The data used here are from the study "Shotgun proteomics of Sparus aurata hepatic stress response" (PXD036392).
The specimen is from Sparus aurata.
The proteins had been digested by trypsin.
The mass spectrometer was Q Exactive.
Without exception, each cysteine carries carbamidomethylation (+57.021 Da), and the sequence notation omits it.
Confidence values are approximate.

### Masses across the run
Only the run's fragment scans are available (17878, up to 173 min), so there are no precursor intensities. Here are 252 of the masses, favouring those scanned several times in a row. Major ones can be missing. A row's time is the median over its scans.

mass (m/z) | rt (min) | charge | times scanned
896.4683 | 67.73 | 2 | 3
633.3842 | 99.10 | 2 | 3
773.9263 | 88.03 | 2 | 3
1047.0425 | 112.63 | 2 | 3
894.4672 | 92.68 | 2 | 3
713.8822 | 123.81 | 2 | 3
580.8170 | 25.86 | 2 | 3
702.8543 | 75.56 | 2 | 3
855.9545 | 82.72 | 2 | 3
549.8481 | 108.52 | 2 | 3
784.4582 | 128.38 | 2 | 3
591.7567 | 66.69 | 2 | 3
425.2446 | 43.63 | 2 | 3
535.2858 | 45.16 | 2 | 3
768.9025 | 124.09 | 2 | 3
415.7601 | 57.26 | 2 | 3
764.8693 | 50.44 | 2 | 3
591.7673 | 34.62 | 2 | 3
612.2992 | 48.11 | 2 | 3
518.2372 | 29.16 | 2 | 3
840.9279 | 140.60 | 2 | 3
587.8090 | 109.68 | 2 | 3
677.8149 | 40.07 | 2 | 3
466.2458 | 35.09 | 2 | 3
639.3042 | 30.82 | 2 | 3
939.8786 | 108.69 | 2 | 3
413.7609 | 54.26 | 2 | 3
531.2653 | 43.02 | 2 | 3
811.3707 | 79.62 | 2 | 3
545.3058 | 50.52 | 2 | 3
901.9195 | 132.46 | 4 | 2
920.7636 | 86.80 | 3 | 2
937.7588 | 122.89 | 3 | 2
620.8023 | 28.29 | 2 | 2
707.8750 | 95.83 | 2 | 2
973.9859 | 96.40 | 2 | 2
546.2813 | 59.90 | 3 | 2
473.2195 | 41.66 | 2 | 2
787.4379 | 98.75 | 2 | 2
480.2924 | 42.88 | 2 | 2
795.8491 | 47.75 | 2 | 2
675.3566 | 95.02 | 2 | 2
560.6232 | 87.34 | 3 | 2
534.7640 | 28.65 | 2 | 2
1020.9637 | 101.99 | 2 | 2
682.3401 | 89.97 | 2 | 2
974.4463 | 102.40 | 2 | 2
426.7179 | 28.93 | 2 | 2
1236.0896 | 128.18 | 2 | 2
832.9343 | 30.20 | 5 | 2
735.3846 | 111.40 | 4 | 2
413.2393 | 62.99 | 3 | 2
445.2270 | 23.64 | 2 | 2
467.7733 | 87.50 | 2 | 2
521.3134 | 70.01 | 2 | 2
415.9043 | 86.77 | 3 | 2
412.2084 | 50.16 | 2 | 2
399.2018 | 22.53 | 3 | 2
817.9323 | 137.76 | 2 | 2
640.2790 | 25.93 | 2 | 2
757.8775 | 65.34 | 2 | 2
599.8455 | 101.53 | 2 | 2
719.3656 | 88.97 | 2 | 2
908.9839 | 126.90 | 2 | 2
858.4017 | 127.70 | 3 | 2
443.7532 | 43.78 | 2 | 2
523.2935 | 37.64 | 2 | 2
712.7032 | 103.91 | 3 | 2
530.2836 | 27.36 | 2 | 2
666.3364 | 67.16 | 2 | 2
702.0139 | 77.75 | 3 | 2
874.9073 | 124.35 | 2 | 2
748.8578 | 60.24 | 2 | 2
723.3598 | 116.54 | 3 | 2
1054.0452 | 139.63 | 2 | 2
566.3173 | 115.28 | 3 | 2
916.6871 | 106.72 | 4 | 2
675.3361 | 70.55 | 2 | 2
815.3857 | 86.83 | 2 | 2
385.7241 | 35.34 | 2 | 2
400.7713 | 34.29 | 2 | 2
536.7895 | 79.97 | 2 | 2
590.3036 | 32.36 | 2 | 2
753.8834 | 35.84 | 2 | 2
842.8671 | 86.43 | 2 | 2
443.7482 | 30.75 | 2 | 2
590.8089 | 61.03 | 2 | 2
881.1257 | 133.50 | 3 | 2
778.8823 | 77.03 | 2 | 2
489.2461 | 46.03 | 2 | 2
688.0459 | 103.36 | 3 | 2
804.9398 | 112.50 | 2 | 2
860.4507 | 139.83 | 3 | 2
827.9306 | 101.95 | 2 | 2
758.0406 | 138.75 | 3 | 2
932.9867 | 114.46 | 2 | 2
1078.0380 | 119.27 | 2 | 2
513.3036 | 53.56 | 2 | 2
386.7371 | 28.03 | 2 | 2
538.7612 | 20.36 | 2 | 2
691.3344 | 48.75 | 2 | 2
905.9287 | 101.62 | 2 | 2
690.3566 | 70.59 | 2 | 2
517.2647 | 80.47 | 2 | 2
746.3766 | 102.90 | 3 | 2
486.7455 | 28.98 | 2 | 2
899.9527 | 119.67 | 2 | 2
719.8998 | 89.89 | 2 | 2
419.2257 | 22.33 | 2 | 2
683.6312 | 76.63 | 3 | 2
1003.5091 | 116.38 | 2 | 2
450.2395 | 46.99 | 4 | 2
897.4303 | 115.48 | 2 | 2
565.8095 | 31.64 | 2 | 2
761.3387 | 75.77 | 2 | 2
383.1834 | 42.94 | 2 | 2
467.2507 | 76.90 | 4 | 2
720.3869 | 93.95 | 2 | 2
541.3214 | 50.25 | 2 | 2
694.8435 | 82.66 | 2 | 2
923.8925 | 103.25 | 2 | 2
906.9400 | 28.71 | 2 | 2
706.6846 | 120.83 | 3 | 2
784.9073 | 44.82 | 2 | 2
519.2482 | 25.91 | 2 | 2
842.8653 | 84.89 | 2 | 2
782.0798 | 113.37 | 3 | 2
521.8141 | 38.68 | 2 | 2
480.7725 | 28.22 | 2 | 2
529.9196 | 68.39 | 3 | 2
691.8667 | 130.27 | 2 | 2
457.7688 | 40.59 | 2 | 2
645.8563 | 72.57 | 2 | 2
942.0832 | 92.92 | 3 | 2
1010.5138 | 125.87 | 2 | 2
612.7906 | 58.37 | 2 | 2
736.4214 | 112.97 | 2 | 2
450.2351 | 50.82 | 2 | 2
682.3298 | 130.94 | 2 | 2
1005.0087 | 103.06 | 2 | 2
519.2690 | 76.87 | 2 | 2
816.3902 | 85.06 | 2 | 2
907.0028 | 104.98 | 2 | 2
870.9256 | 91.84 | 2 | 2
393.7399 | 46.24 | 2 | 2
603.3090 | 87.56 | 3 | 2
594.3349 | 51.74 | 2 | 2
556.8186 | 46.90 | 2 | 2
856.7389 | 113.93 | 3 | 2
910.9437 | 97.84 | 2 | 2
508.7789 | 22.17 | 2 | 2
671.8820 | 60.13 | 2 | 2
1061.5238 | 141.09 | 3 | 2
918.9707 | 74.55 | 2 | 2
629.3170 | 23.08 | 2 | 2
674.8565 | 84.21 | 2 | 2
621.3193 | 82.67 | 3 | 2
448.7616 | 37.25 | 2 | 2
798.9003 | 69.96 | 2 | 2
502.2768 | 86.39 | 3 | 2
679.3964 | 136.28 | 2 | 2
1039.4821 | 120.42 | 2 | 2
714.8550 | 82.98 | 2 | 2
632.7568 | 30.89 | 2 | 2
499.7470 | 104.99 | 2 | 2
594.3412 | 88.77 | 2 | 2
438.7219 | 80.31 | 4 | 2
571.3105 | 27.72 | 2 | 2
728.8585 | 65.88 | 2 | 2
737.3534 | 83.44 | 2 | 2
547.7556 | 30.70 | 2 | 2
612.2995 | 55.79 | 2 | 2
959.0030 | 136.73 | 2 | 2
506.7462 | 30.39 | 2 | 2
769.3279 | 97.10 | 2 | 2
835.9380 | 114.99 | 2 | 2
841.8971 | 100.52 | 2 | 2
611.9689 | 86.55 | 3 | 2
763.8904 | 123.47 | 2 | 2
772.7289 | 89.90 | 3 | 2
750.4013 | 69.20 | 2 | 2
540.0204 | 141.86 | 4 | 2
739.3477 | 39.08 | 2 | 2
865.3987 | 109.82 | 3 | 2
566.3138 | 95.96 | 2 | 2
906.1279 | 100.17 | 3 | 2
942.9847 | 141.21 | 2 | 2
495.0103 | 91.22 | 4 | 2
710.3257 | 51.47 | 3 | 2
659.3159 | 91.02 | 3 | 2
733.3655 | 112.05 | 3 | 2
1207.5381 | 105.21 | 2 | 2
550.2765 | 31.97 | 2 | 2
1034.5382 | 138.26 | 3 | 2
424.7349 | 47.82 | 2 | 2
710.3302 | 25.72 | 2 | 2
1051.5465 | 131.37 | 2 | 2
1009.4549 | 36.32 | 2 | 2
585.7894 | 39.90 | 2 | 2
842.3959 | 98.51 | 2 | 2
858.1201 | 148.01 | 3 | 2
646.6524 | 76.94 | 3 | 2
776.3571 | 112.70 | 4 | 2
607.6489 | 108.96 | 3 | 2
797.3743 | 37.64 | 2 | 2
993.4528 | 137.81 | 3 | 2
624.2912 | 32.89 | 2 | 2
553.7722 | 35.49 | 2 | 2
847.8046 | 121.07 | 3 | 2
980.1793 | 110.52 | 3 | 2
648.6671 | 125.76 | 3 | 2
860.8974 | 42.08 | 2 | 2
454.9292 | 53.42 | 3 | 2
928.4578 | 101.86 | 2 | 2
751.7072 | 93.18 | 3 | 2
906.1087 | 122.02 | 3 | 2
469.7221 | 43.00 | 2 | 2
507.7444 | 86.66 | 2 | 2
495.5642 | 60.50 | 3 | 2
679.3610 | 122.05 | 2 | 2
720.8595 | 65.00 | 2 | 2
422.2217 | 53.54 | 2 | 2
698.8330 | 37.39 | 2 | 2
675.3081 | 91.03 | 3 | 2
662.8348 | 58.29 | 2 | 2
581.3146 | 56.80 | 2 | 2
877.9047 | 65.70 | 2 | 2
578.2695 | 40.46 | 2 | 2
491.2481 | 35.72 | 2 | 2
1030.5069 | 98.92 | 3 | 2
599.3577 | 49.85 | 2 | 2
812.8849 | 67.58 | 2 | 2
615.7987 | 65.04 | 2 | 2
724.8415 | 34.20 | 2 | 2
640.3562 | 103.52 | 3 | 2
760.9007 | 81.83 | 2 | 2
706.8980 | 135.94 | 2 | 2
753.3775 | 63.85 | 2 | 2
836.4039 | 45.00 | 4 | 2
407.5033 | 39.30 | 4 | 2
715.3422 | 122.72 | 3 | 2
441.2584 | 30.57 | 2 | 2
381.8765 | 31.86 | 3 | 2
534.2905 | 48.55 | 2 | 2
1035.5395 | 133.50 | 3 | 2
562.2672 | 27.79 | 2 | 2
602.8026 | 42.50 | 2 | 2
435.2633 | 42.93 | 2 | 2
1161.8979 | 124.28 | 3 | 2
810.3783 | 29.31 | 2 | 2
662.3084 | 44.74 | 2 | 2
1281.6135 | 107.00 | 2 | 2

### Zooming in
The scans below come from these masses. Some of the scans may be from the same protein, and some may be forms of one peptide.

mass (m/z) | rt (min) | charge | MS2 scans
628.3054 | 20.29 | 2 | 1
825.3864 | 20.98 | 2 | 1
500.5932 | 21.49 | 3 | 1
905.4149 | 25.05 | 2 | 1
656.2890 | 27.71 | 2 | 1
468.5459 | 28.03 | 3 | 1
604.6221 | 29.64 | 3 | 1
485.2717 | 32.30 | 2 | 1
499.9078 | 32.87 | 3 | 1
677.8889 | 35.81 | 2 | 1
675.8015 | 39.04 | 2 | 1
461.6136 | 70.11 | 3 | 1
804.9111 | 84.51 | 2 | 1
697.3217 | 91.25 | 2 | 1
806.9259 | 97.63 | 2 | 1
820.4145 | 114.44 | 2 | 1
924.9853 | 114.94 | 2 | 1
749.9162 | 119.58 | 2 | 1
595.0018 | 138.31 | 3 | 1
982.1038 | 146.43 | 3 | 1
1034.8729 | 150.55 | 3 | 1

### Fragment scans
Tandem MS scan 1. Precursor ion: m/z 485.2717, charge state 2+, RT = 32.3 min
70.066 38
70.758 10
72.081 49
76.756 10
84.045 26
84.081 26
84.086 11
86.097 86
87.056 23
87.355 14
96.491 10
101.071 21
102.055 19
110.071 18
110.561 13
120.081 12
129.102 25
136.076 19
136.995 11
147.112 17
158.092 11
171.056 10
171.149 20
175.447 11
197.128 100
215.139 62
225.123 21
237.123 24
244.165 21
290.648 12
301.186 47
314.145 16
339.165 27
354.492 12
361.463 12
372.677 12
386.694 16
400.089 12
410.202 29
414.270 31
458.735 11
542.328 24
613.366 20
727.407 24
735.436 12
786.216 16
Leading candidate: ELNAQLGPK (99%)
Source protein: N-acyl-aromatic-L-amino acid amidohydrolase (LOC115583304, A0A671TVW0)
Interpreted peaks: 147.112 is y1 +K, 244.165 is y2 +P, 301.186 is y3 +G, 414.270 is y4 +L, 542.328 is y5 +Q, 613.366 is y6 +A, 727.407 is y7 +N, 129.102 is y1-H2O, 225.123 is b2-H2O, 339.165 is b3-H2O, 410.202 is b4-H2O, 102.055 is a1, 215.139 is a2, 314.145 is int NAQ, 70.066 is immonium P, 84.045 is immonium E-H2O, 84.081 is immonium K-NH3, 86.097 is immonium L/I, 87.056 is immonium N, 101.071 is immonium Q

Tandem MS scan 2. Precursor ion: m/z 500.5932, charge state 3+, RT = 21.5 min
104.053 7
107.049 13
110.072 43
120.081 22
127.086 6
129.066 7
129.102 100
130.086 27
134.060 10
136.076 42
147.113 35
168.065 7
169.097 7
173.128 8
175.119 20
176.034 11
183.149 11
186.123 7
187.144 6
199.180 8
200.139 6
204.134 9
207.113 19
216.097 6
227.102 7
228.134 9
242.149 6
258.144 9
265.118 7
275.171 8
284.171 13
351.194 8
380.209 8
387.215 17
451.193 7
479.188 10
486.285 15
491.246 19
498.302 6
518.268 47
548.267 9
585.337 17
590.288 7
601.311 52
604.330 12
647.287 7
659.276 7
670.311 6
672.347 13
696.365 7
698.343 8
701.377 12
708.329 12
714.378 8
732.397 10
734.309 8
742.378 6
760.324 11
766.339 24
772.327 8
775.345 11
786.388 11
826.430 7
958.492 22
Leading candidate: RVMVDANESTIHK (99%)
Source protein: Glycine amidinotransferase (GATM, A0A671XX23)
Interpreted peaks: 147.113 is y1 +K, 284.171 is y2 +H, 498.302 is y4 +TI, 585.337 is y5 +S, 714.378 is y6 +E, 387.215 is b3 +RVM, 486.285 is b4 +V, 601.311 is b5 +D, 672.347 is b6 +A, 786.388 is b7 +N, 129.102 is y1-H2O, 130.086 is y1-NH3, 696.365 is y6-H2O, 120.081 is b2-NH3++, 104.053 is immonium M, 110.072 is immonium H

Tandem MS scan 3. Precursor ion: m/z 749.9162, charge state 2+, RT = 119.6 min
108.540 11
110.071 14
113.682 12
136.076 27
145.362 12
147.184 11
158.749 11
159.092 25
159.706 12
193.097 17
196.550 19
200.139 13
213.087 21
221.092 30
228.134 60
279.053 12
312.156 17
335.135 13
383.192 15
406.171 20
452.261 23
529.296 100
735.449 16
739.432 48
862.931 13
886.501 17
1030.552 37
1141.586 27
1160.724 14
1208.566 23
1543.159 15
Leading candidate: GGILQGSFPIPDVAK (90%)
Source protein: Complement C4B (Chido/Rodgers blood group) (c4b, A0A671UBJ1)
Interpreted peaks: 529.296 is y5, 739.432 is y7 +PI, 886.501 is y8 +F, 1030.552 is y10 +GS, 228.134 is b3 +GGI, 1141.586 is y11-NH3, 200.139 is a3, 213.087 is int PD, 312.156 is int PDV, 383.192 is int PDVA

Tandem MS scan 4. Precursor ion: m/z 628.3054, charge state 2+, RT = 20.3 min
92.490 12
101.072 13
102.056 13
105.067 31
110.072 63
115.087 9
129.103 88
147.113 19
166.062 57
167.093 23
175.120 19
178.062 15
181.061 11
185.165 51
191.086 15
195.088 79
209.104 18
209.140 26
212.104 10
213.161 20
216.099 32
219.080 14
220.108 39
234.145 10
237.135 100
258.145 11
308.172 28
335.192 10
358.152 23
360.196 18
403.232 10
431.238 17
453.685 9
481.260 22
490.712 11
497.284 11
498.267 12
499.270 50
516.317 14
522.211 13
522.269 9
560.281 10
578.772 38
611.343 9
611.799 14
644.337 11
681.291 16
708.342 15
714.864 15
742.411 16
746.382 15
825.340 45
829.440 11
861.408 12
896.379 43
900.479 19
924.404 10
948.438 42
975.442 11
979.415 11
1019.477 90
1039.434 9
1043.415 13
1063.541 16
Leading candidate: VHASDSVEGAQR (99%)
Source protein: Nucleoside diphosphate kinase (NME4, A0A671W9T0)
Interpreted peaks: 175.120 is y1 +R, 431.238 is y4 +GAQ, 560.281 is y5 +E, 746.382 is y7 +SV, 861.408 is y8 +D, 948.438 is y9 +S, 1019.477 is y10 +A, 578.772 is y11++ +H, 237.135 is b2 +VH, 308.172 is b3 +A, 209.140 is a2, 101.072 is immonium Q, 102.056 is immonium E, 110.072 is immonium H

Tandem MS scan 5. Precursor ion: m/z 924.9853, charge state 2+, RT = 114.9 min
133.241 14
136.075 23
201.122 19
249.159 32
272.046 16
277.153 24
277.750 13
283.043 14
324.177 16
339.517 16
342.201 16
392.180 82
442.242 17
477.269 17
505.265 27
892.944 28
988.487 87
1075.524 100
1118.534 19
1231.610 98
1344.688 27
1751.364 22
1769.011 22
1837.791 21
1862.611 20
Leading candidate: LYDILGVSPSATENELK (90%)
Source protein: DnaJ homolog subfamily A member 2 (DNAJA2, A0A671TQJ4)
Interpreted peaks: 988.487 is y9, 1075.524 is y10 +S, 1231.610 is y12 +GV, 1344.688 is y13 +L, 277.153 is b2 +LY, 392.180 is b3 +D, 505.265 is b4 +I, 249.159 is a2, 477.269 is a4, 342.201 is int DIL, 136.075 is immonium Y

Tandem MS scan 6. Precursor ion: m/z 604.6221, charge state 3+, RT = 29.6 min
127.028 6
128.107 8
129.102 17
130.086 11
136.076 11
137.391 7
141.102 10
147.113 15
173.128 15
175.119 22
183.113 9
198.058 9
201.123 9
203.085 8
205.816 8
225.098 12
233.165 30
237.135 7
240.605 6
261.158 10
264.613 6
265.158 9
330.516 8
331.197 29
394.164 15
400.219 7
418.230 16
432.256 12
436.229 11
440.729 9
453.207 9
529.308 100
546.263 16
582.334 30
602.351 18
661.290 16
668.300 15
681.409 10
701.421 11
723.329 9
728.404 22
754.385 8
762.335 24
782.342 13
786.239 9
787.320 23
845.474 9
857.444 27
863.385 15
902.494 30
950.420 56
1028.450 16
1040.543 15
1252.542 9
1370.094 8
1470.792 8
Leading candidate: MM(ox)VGHTNPAEAQPGTVR (45%); alternatively M(ox)MVGHTNPAEAQPGTVR (45%)
Source protein: Nucleoside diphosphate kinase (NME4, A0A671W9T0)
Interpreted peaks (first sequence): 175.119 is y1 +R, 432.256 is y4 +GTV, 529.308 is y5 +P, 265.158 is y5++, 728.404 is y7 +AQ, 857.444 is y8 +E, 787.320 is b7, 394.164 is b7++

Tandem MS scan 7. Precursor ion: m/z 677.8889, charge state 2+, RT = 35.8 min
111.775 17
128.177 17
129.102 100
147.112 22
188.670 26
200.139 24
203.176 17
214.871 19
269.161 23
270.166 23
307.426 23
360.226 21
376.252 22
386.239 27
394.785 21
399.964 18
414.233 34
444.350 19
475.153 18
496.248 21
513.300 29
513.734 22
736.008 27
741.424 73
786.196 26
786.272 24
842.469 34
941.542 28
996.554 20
Leading candidate: KADVVTPNGLNVK (99%)
Source protein: Glycogen [starch] synthase (GYS2, A0A671V7A9)
Interpreted peaks: 147.112 is y1 +K, 360.226 is y3 +NV, 741.424 is y7, 842.469 is y8 +T, 941.542 is y9 +V, 200.139 is b2 +KA, 414.233 is b4 +DV, 513.300 is b5 +V, 129.102 is y1-H2O, 386.239 is a4, 496.248 is int PNGLN

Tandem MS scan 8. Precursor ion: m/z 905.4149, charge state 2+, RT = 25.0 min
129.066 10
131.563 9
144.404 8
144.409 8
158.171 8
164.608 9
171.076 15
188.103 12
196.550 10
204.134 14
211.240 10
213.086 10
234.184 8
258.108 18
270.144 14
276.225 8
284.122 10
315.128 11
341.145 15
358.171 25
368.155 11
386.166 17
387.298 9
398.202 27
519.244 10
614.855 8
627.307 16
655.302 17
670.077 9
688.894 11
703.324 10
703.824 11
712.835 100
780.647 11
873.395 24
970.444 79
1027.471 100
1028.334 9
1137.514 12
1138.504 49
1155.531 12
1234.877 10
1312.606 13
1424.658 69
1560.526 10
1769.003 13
Leading candidate: GEAGAP(ox)GVQGPP(ox)GPSGEEGK (70%)
Source protein: Collagen, type I, alpha 1a (col1a1a, A0A671YMN4), if the peptide is right
Interpreted peaks: 204.134 is y2 +GK, 519.244 is y5 +GEE, 703.324 is y7 +PS, 873.395 is y9 +P(ox)G, 970.444 is y10 +P, 1027.471 is y11 +G, 1155.531 is y12 +Q, 1424.658 is y15 +P(ox)GV, 712.835 is y15++, 258.108 is b3 +GEA, 315.128 is b4 +G, 386.166 is b5 +A, 655.302 is b8 +P(ox)GV, 1137.514 is y12-H2O, 1138.504 is y12-NH3, 703.824 is y15-H2O++, 368.155 is b5-H2O, 358.171 is a5, 627.307 is a8, 129.066 is int AG, 171.076 is int P(ox)G, 270.144 is int P(ox)GV, 398.202 is int P(ox)GVQ

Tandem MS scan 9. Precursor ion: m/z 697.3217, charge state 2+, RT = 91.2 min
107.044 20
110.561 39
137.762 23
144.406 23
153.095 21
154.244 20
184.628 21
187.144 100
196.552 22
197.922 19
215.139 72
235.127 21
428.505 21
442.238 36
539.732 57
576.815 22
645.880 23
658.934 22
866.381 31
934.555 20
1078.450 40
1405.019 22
Leading candidate: TLTPDQDDFWR (90%)
Source protein: Lipase (LIPA, A0A671XFV7)
Interpreted peaks: 866.381 is y6, 1078.450 is y8 +PD, 539.732 is y8++, 215.139 is b2 +TL, 187.144 is a2

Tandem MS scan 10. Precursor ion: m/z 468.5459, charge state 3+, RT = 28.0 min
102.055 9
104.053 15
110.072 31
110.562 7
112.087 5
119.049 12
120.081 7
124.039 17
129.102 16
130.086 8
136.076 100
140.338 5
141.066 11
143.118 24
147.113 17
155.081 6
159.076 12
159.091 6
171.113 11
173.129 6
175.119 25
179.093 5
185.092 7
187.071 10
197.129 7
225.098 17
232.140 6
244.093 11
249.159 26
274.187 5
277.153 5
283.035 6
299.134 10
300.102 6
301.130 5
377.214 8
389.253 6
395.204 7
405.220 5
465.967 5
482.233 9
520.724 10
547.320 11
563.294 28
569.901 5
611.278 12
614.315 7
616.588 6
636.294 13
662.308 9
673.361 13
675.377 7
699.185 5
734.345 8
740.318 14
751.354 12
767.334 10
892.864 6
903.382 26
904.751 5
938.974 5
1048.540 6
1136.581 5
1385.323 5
Leading candidate: YISHYEESYGR (99%)
Source protein: Complement C4B (Chido/Rodgers blood group) (c4b, A0A671UBJ1)
Interpreted peaks: 175.119 is y1 +R, 232.140 is y2 +G, 395.204 is y3 +Y, 482.233 is y4 +S, 611.278 is y5 +E, 740.318 is y6 +E, 903.382 is y7 +Y, 520.724 is y8++ +H, 277.153 is b2 +YI, 249.159 is a2, 102.055 is immonium E, 110.072 is immonium H, 112.087 is immonium R-NH3, 136.076 is immonium Y

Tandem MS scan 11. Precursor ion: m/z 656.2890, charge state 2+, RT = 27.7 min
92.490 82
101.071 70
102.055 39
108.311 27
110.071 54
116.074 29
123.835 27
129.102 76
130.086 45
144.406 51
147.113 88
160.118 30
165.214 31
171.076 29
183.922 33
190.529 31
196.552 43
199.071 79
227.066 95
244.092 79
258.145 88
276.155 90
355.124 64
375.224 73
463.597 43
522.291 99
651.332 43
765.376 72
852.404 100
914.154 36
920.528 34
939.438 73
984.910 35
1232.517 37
Leading candidate: EDQSSNEFVEK (99%)
Source protein: Sorting nexin-2 (SNX2, A0A671UT52)
Interpreted peaks: 147.113 is y1 +K, 276.155 is y2 +E, 375.224 is y3 +V, 522.291 is y4 +F, 651.332 is y5 +E, 765.376 is y6 +N, 852.404 is y7 +S, 939.438 is y8 +S, 129.102 is y1-H2O, 130.086 is y1-NH3, 258.145 is y2-H2O, 227.066 is b2-H2O, 355.124 is b3-H2O, 102.055 is a1, 244.092 is int DQ, 101.071 is immonium Q

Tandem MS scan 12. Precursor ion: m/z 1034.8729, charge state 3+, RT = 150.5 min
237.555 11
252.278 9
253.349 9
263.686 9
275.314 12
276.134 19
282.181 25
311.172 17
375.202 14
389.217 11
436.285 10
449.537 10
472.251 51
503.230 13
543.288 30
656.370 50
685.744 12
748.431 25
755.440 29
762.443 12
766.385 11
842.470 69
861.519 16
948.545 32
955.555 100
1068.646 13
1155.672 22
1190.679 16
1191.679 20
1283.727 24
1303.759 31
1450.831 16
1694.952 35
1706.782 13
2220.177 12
Leading candidate: VTVFQQNQHYAENFIQSIISVIAPAER (40%)
Interpreted peaks: 375.202 is y3 +AER, 472.251 is y4 +P, 543.288 is y5 +A, 656.370 is y6 +I, 755.440 is y7 +V, 842.470 is y8 +S, 955.555 is y9 +I, 1068.646 is y10 +I, 1155.672 is y11 +S, 1283.727 is y12 +Q, 1706.782 is b14, 282.181 is b3-H2O, 276.134 is int FQ, 389.217 is int FIQ

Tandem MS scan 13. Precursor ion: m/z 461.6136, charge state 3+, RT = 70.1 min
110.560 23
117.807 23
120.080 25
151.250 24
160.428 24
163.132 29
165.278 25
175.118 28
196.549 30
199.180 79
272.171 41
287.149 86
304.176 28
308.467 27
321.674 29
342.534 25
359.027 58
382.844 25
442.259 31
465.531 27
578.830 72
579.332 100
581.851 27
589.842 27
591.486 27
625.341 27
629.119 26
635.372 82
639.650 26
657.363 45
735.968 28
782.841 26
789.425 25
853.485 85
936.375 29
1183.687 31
Leading candidate: ILFRPVSGQLPR (99%)
Source protein: Prohibitin (PHB1, A0A671W5R5)
Interpreted peaks: 175.118 is y1 +R, 272.171 is y2 +P, 657.363 is y6, 853.485 is y8 +PV, 578.830 is y10++ +FR, 635.372 is y11++ +L, 199.180 is a2, 120.080 is immonium F, 579.332 is y10++ M+1

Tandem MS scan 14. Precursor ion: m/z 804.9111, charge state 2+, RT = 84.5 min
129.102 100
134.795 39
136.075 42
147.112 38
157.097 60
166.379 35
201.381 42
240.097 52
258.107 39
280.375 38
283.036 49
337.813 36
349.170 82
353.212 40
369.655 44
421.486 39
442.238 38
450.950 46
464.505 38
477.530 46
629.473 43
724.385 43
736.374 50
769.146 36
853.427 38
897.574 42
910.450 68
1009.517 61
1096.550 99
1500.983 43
Leading candidate: GVEQVSVGELYVSDK (99%)
Source protein: Asparagine--tRNA ligase, cytoplasmic (NARS1, A0A671V3Q9)
Interpreted peaks: 147.112 is y1 +K, 349.170 is y3 +SD, 724.385 is y6 +LYV, 853.427 is y7 +E, 910.450 is y8 +G, 1009.517 is y9 +V, 1096.550 is y10 +S, 157.097 is b2 +GV, 129.102 is a2, 240.097 is int EQ-H2O, 258.107 is int EQ, 136.075 is immonium Y

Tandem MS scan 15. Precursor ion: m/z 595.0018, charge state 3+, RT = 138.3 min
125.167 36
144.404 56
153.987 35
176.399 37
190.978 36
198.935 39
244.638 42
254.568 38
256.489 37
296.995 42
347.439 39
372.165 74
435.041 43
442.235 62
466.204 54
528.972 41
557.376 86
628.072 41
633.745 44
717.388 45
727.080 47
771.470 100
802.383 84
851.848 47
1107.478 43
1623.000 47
Leading candidate: SHFLPGYPLDVVALVR (90%)
Source protein: Complement C4B (Chido/Rodgers blood group) (c4b, A0A671UBJ1)
Interpreted peaks: 557.376 is y5, 771.470 is y7 +DV, 372.165 is b3 +SHF, 802.383 is b7

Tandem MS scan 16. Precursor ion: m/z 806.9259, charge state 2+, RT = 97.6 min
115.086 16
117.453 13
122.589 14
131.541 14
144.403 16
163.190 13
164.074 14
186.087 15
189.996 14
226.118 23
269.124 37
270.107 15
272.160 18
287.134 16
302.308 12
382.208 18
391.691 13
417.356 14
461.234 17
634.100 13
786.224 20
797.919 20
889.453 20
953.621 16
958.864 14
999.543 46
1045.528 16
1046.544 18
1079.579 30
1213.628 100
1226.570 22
Leading candidate: QGTLPAGVTDAQLWR (90%)
Source protein: Sidoreflexin (SFXN5, A0A671W409)
Interpreted peaks: 889.453 is y7, 1213.628 is y11, 186.087 is b2 +QG, 287.134 is b3 +T, 269.124 is b3-H2O, 270.107 is b3-NH3, 382.208 is b4-H2O, 797.919 is prec-H2O++, 226.118 is int PAG, 272.160 is int GTL

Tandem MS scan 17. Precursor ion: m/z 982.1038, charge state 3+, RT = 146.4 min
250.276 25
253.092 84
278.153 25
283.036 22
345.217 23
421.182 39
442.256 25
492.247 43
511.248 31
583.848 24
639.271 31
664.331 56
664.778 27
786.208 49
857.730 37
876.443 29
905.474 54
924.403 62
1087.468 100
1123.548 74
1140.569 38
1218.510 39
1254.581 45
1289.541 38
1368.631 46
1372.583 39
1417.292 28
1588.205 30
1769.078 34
Leading candidate: DHSVAEGLDYMATWNMSMLQTADVMK (99%)
Source protein: Delta(3,5)-Delta(2,4)-dienoyl-CoA isomerase, mitochondrial (ECH1, A0A671US24)
Interpreted peaks: 278.153 is y2 +MK, 492.247 is y4 +DV, 664.331 is y6 +TA, 905.474 is y8 +LQ, 1123.548 is y10 +SM, 1254.581 is y11 +M, 1368.631 is y12 +N, 253.092 is b2 +DH, 639.271 is b6, 924.403 is b9 +GLD, 1087.468 is b10 +Y, 1218.510 is b11 +M, 1289.541 is b12 +A, 421.182 is b4-H2O, 1372.583 is b13-H2O

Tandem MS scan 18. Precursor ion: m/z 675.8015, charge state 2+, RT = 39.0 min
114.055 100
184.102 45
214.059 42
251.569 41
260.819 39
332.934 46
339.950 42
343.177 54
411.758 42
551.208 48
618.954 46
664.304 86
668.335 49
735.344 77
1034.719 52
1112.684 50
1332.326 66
Leading candidate: (ac)-AETNGTAGMEATR (90%)
Source protein: 7-dehydrocholesterol reductase (DHCR7, A0A671TZ88)
Interpreted peaks: 664.304 is y6, 735.344 is y7 +A, 114.055 is b1 +(ac)-A

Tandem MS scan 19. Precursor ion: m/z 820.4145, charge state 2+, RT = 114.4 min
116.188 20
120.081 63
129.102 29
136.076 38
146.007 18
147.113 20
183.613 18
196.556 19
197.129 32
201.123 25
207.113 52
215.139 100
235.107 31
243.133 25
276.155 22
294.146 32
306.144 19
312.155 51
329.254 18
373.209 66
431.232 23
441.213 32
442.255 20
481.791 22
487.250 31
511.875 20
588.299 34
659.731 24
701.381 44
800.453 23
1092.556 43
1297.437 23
Leading candidate: EISFAYEVLTNPEK (99%)
Source protein: DnaJ homolog subfamily A member 2 (DNAJA2, A0A671TQJ4)
Interpreted peaks: 147.113 is y1 +K, 276.155 is y2 +E, 373.209 is y3 +P, 487.250 is y4 +N, 588.299 is y5 +T, 701.381 is y6 +L, 800.453 is y7 +V, 1092.556 is y9 +YE, 243.133 is b2 +EI, 129.102 is y1-H2O, 312.155 is b3-H2O, 215.139 is a2, 201.123 is int IS, 207.113 is int SF-CO, 235.107 is int SF, 306.144 is int SFA, 120.081 is immonium F, 136.076 is immonium Y

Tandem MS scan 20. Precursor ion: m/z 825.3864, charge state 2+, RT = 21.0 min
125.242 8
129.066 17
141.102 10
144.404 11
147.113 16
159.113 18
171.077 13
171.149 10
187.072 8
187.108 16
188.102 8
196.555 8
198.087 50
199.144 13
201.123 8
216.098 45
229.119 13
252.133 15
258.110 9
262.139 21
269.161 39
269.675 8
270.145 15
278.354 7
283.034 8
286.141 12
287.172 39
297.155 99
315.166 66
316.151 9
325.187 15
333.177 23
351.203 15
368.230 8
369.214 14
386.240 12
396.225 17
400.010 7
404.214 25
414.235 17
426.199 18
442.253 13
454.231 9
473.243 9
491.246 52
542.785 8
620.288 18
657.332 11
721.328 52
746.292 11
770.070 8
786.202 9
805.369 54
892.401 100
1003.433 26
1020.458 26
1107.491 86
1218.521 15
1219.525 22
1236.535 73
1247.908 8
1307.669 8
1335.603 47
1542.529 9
Leading candidate: GASVVESQSGQESAADK (99%)
Source protein: Neurabin-1 (ppp1r9ala, A0A671YJA8)
Interpreted peaks: 147.113 is y1 +K, 262.139 is y2 +D, 333.177 is y3 +A, 404.214 is y4 +A, 491.246 is y5 +S, 620.288 is y6 +E, 805.369 is y8 +GQ, 892.401 is y9 +S, 1020.458 is y10 +Q, 1107.491 is y11 +S, 1236.535 is y12 +E, 1335.603 is y13 +V, 129.066 is b2 +GA, 216.098 is b3 +S, 315.166 is b4 +V, 414.235 is b5 +V, 316.151 is y3-NH3, 1003.433 is y10-NH3, 1218.521 is y12-H2O, 198.087 is b3-H2O, 297.155 is b4-H2O, 396.225 is b5-H2O, 188.102 is a3, 287.172 is a4, 386.240 is a5, 159.113 is int SV-CO, 171.149 is int VV-CO, 187.072 is int AD, 187.108 is int SV, 199.144 is int VV, 201.123 is int VE-CO, 229.119 is int VE, 258.110 is int QE, 1219.525 is y12-H2O M+1

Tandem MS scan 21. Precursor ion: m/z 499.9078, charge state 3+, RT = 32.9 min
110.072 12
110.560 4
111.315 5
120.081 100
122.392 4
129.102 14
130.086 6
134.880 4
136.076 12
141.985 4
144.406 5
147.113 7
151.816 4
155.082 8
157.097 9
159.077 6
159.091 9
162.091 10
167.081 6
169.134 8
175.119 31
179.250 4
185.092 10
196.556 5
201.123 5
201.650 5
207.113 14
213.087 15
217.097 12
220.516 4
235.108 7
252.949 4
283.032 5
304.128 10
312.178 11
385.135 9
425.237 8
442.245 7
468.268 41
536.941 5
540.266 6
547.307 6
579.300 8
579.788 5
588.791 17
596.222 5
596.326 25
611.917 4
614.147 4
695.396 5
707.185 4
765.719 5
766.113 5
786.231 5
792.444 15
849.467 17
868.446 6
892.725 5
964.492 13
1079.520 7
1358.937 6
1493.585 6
Leading candidate: FSSPDN(deam)GPVQGVHR (99%)
Source protein: Asialoglycoprotein receptor-like 1 (LOC115581781, A0A671X8R6)
Interpreted peaks: 175.119 is y1 +R, 312.178 is y2 +H, 468.268 is y4 +GV, 596.326 is y5 +Q, 695.396 is y6 +V, 792.444 is y7 +P, 849.467 is y8 +G, 425.237 is y8++, 964.492 is y9 +N(deam), 1079.520 is y10 +D, 540.266 is y10++, 588.791 is y11++ +P, 235.108 is b2 +FS, 579.300 is y5-NH3, 579.788 is y11-H2O++, 217.097 is b2-H2O, 304.128 is b3-H2O, 207.113 is a2, 129.102 is int GV-CO, 155.082 is int GP, 157.097 is int GV, 167.081 is int SP-H2O, 185.092 is int SP, 213.087 is int PD, 385.135 is int PDN(deam)G, 110.072 is immonium H, 120.081 is immonium F

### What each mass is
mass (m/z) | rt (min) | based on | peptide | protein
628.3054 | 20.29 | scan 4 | VHASDSVEGAQR | NME4
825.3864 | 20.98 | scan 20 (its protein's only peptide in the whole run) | GASVVESQSGQESAADK | ppp1r9ala (rests on one peptide)
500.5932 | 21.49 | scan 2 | RVMVDANESTIHK | GATM
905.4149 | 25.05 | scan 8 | GEAGAP(ox)GVQGPP(ox)GPSGEEGK (uncertain) | col1a1a, if the peptide is right
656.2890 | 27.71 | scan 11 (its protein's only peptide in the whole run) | EDQSSNEFVEK | SNX2 (rests on one peptide)
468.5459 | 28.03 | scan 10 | YISHYEESYGR | c4b
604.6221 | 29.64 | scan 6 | MM(ox)VGHTNPAEAQPGTVR (site uncertain) | NME4
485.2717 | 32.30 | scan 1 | ELNAQLGPK | N-acyl-aromatic-L-amino acid amidohydrolase (A0A671TVW0)
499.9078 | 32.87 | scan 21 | FSSPDN(deam)GPVQGVHR | Asialoglycoprotein receptor-like 1 (A0A671X8R6)
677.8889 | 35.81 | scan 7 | KADVVTPNGLNVK | GYS2
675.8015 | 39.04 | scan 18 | (ac)-AETNGTAGMEATR | DHCR7
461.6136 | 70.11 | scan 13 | ILFRPVSGQLPR | PHB1
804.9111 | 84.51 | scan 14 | GVEQVSVGELYVSDK | NARS1
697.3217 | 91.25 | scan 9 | TLTPDQDDFWR | LIPA
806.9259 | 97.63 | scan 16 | QGTLPAGVTDAQLWR | SFXN5
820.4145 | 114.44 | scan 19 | EISFAYEVLTNPEK | DNAJA2
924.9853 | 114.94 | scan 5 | LYDILGVSPSATENELK | DNAJA2
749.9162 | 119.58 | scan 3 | GGILQGSFPIPDVAK | c4b
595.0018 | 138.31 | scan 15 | SHFLPGYPLDVVALVR | c4b
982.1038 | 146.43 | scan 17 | DHSVAEGLDYMATWNMSMLQTADVMK | ECH1
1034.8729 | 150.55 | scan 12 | VTVFQQNQHYAENFIQSIISVIAPAER (only a guess) | -

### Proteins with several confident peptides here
- Scans 3, 10 and 15: 3 peptides of Complement C4B (Chido/Rodgers blood group) (c4b, A0A671UBJ1). These scans cover residues 192-206, 377-392 and 1479-1489 of its 1710 residues.
- Scans 4 and 6: 2 peptides of Nucleoside diphosphate kinase (NME4, A0A671W9T0). These scans cover residues 129-145 and 157-168 of its 193 residues.
- Scans 5 and 19: 2 peptides of DnaJ homolog subfamily A member 2 (DNAJA2, A0A671TQJ4). These scans cover residues 9-25 and 49-62 of its 413 residues.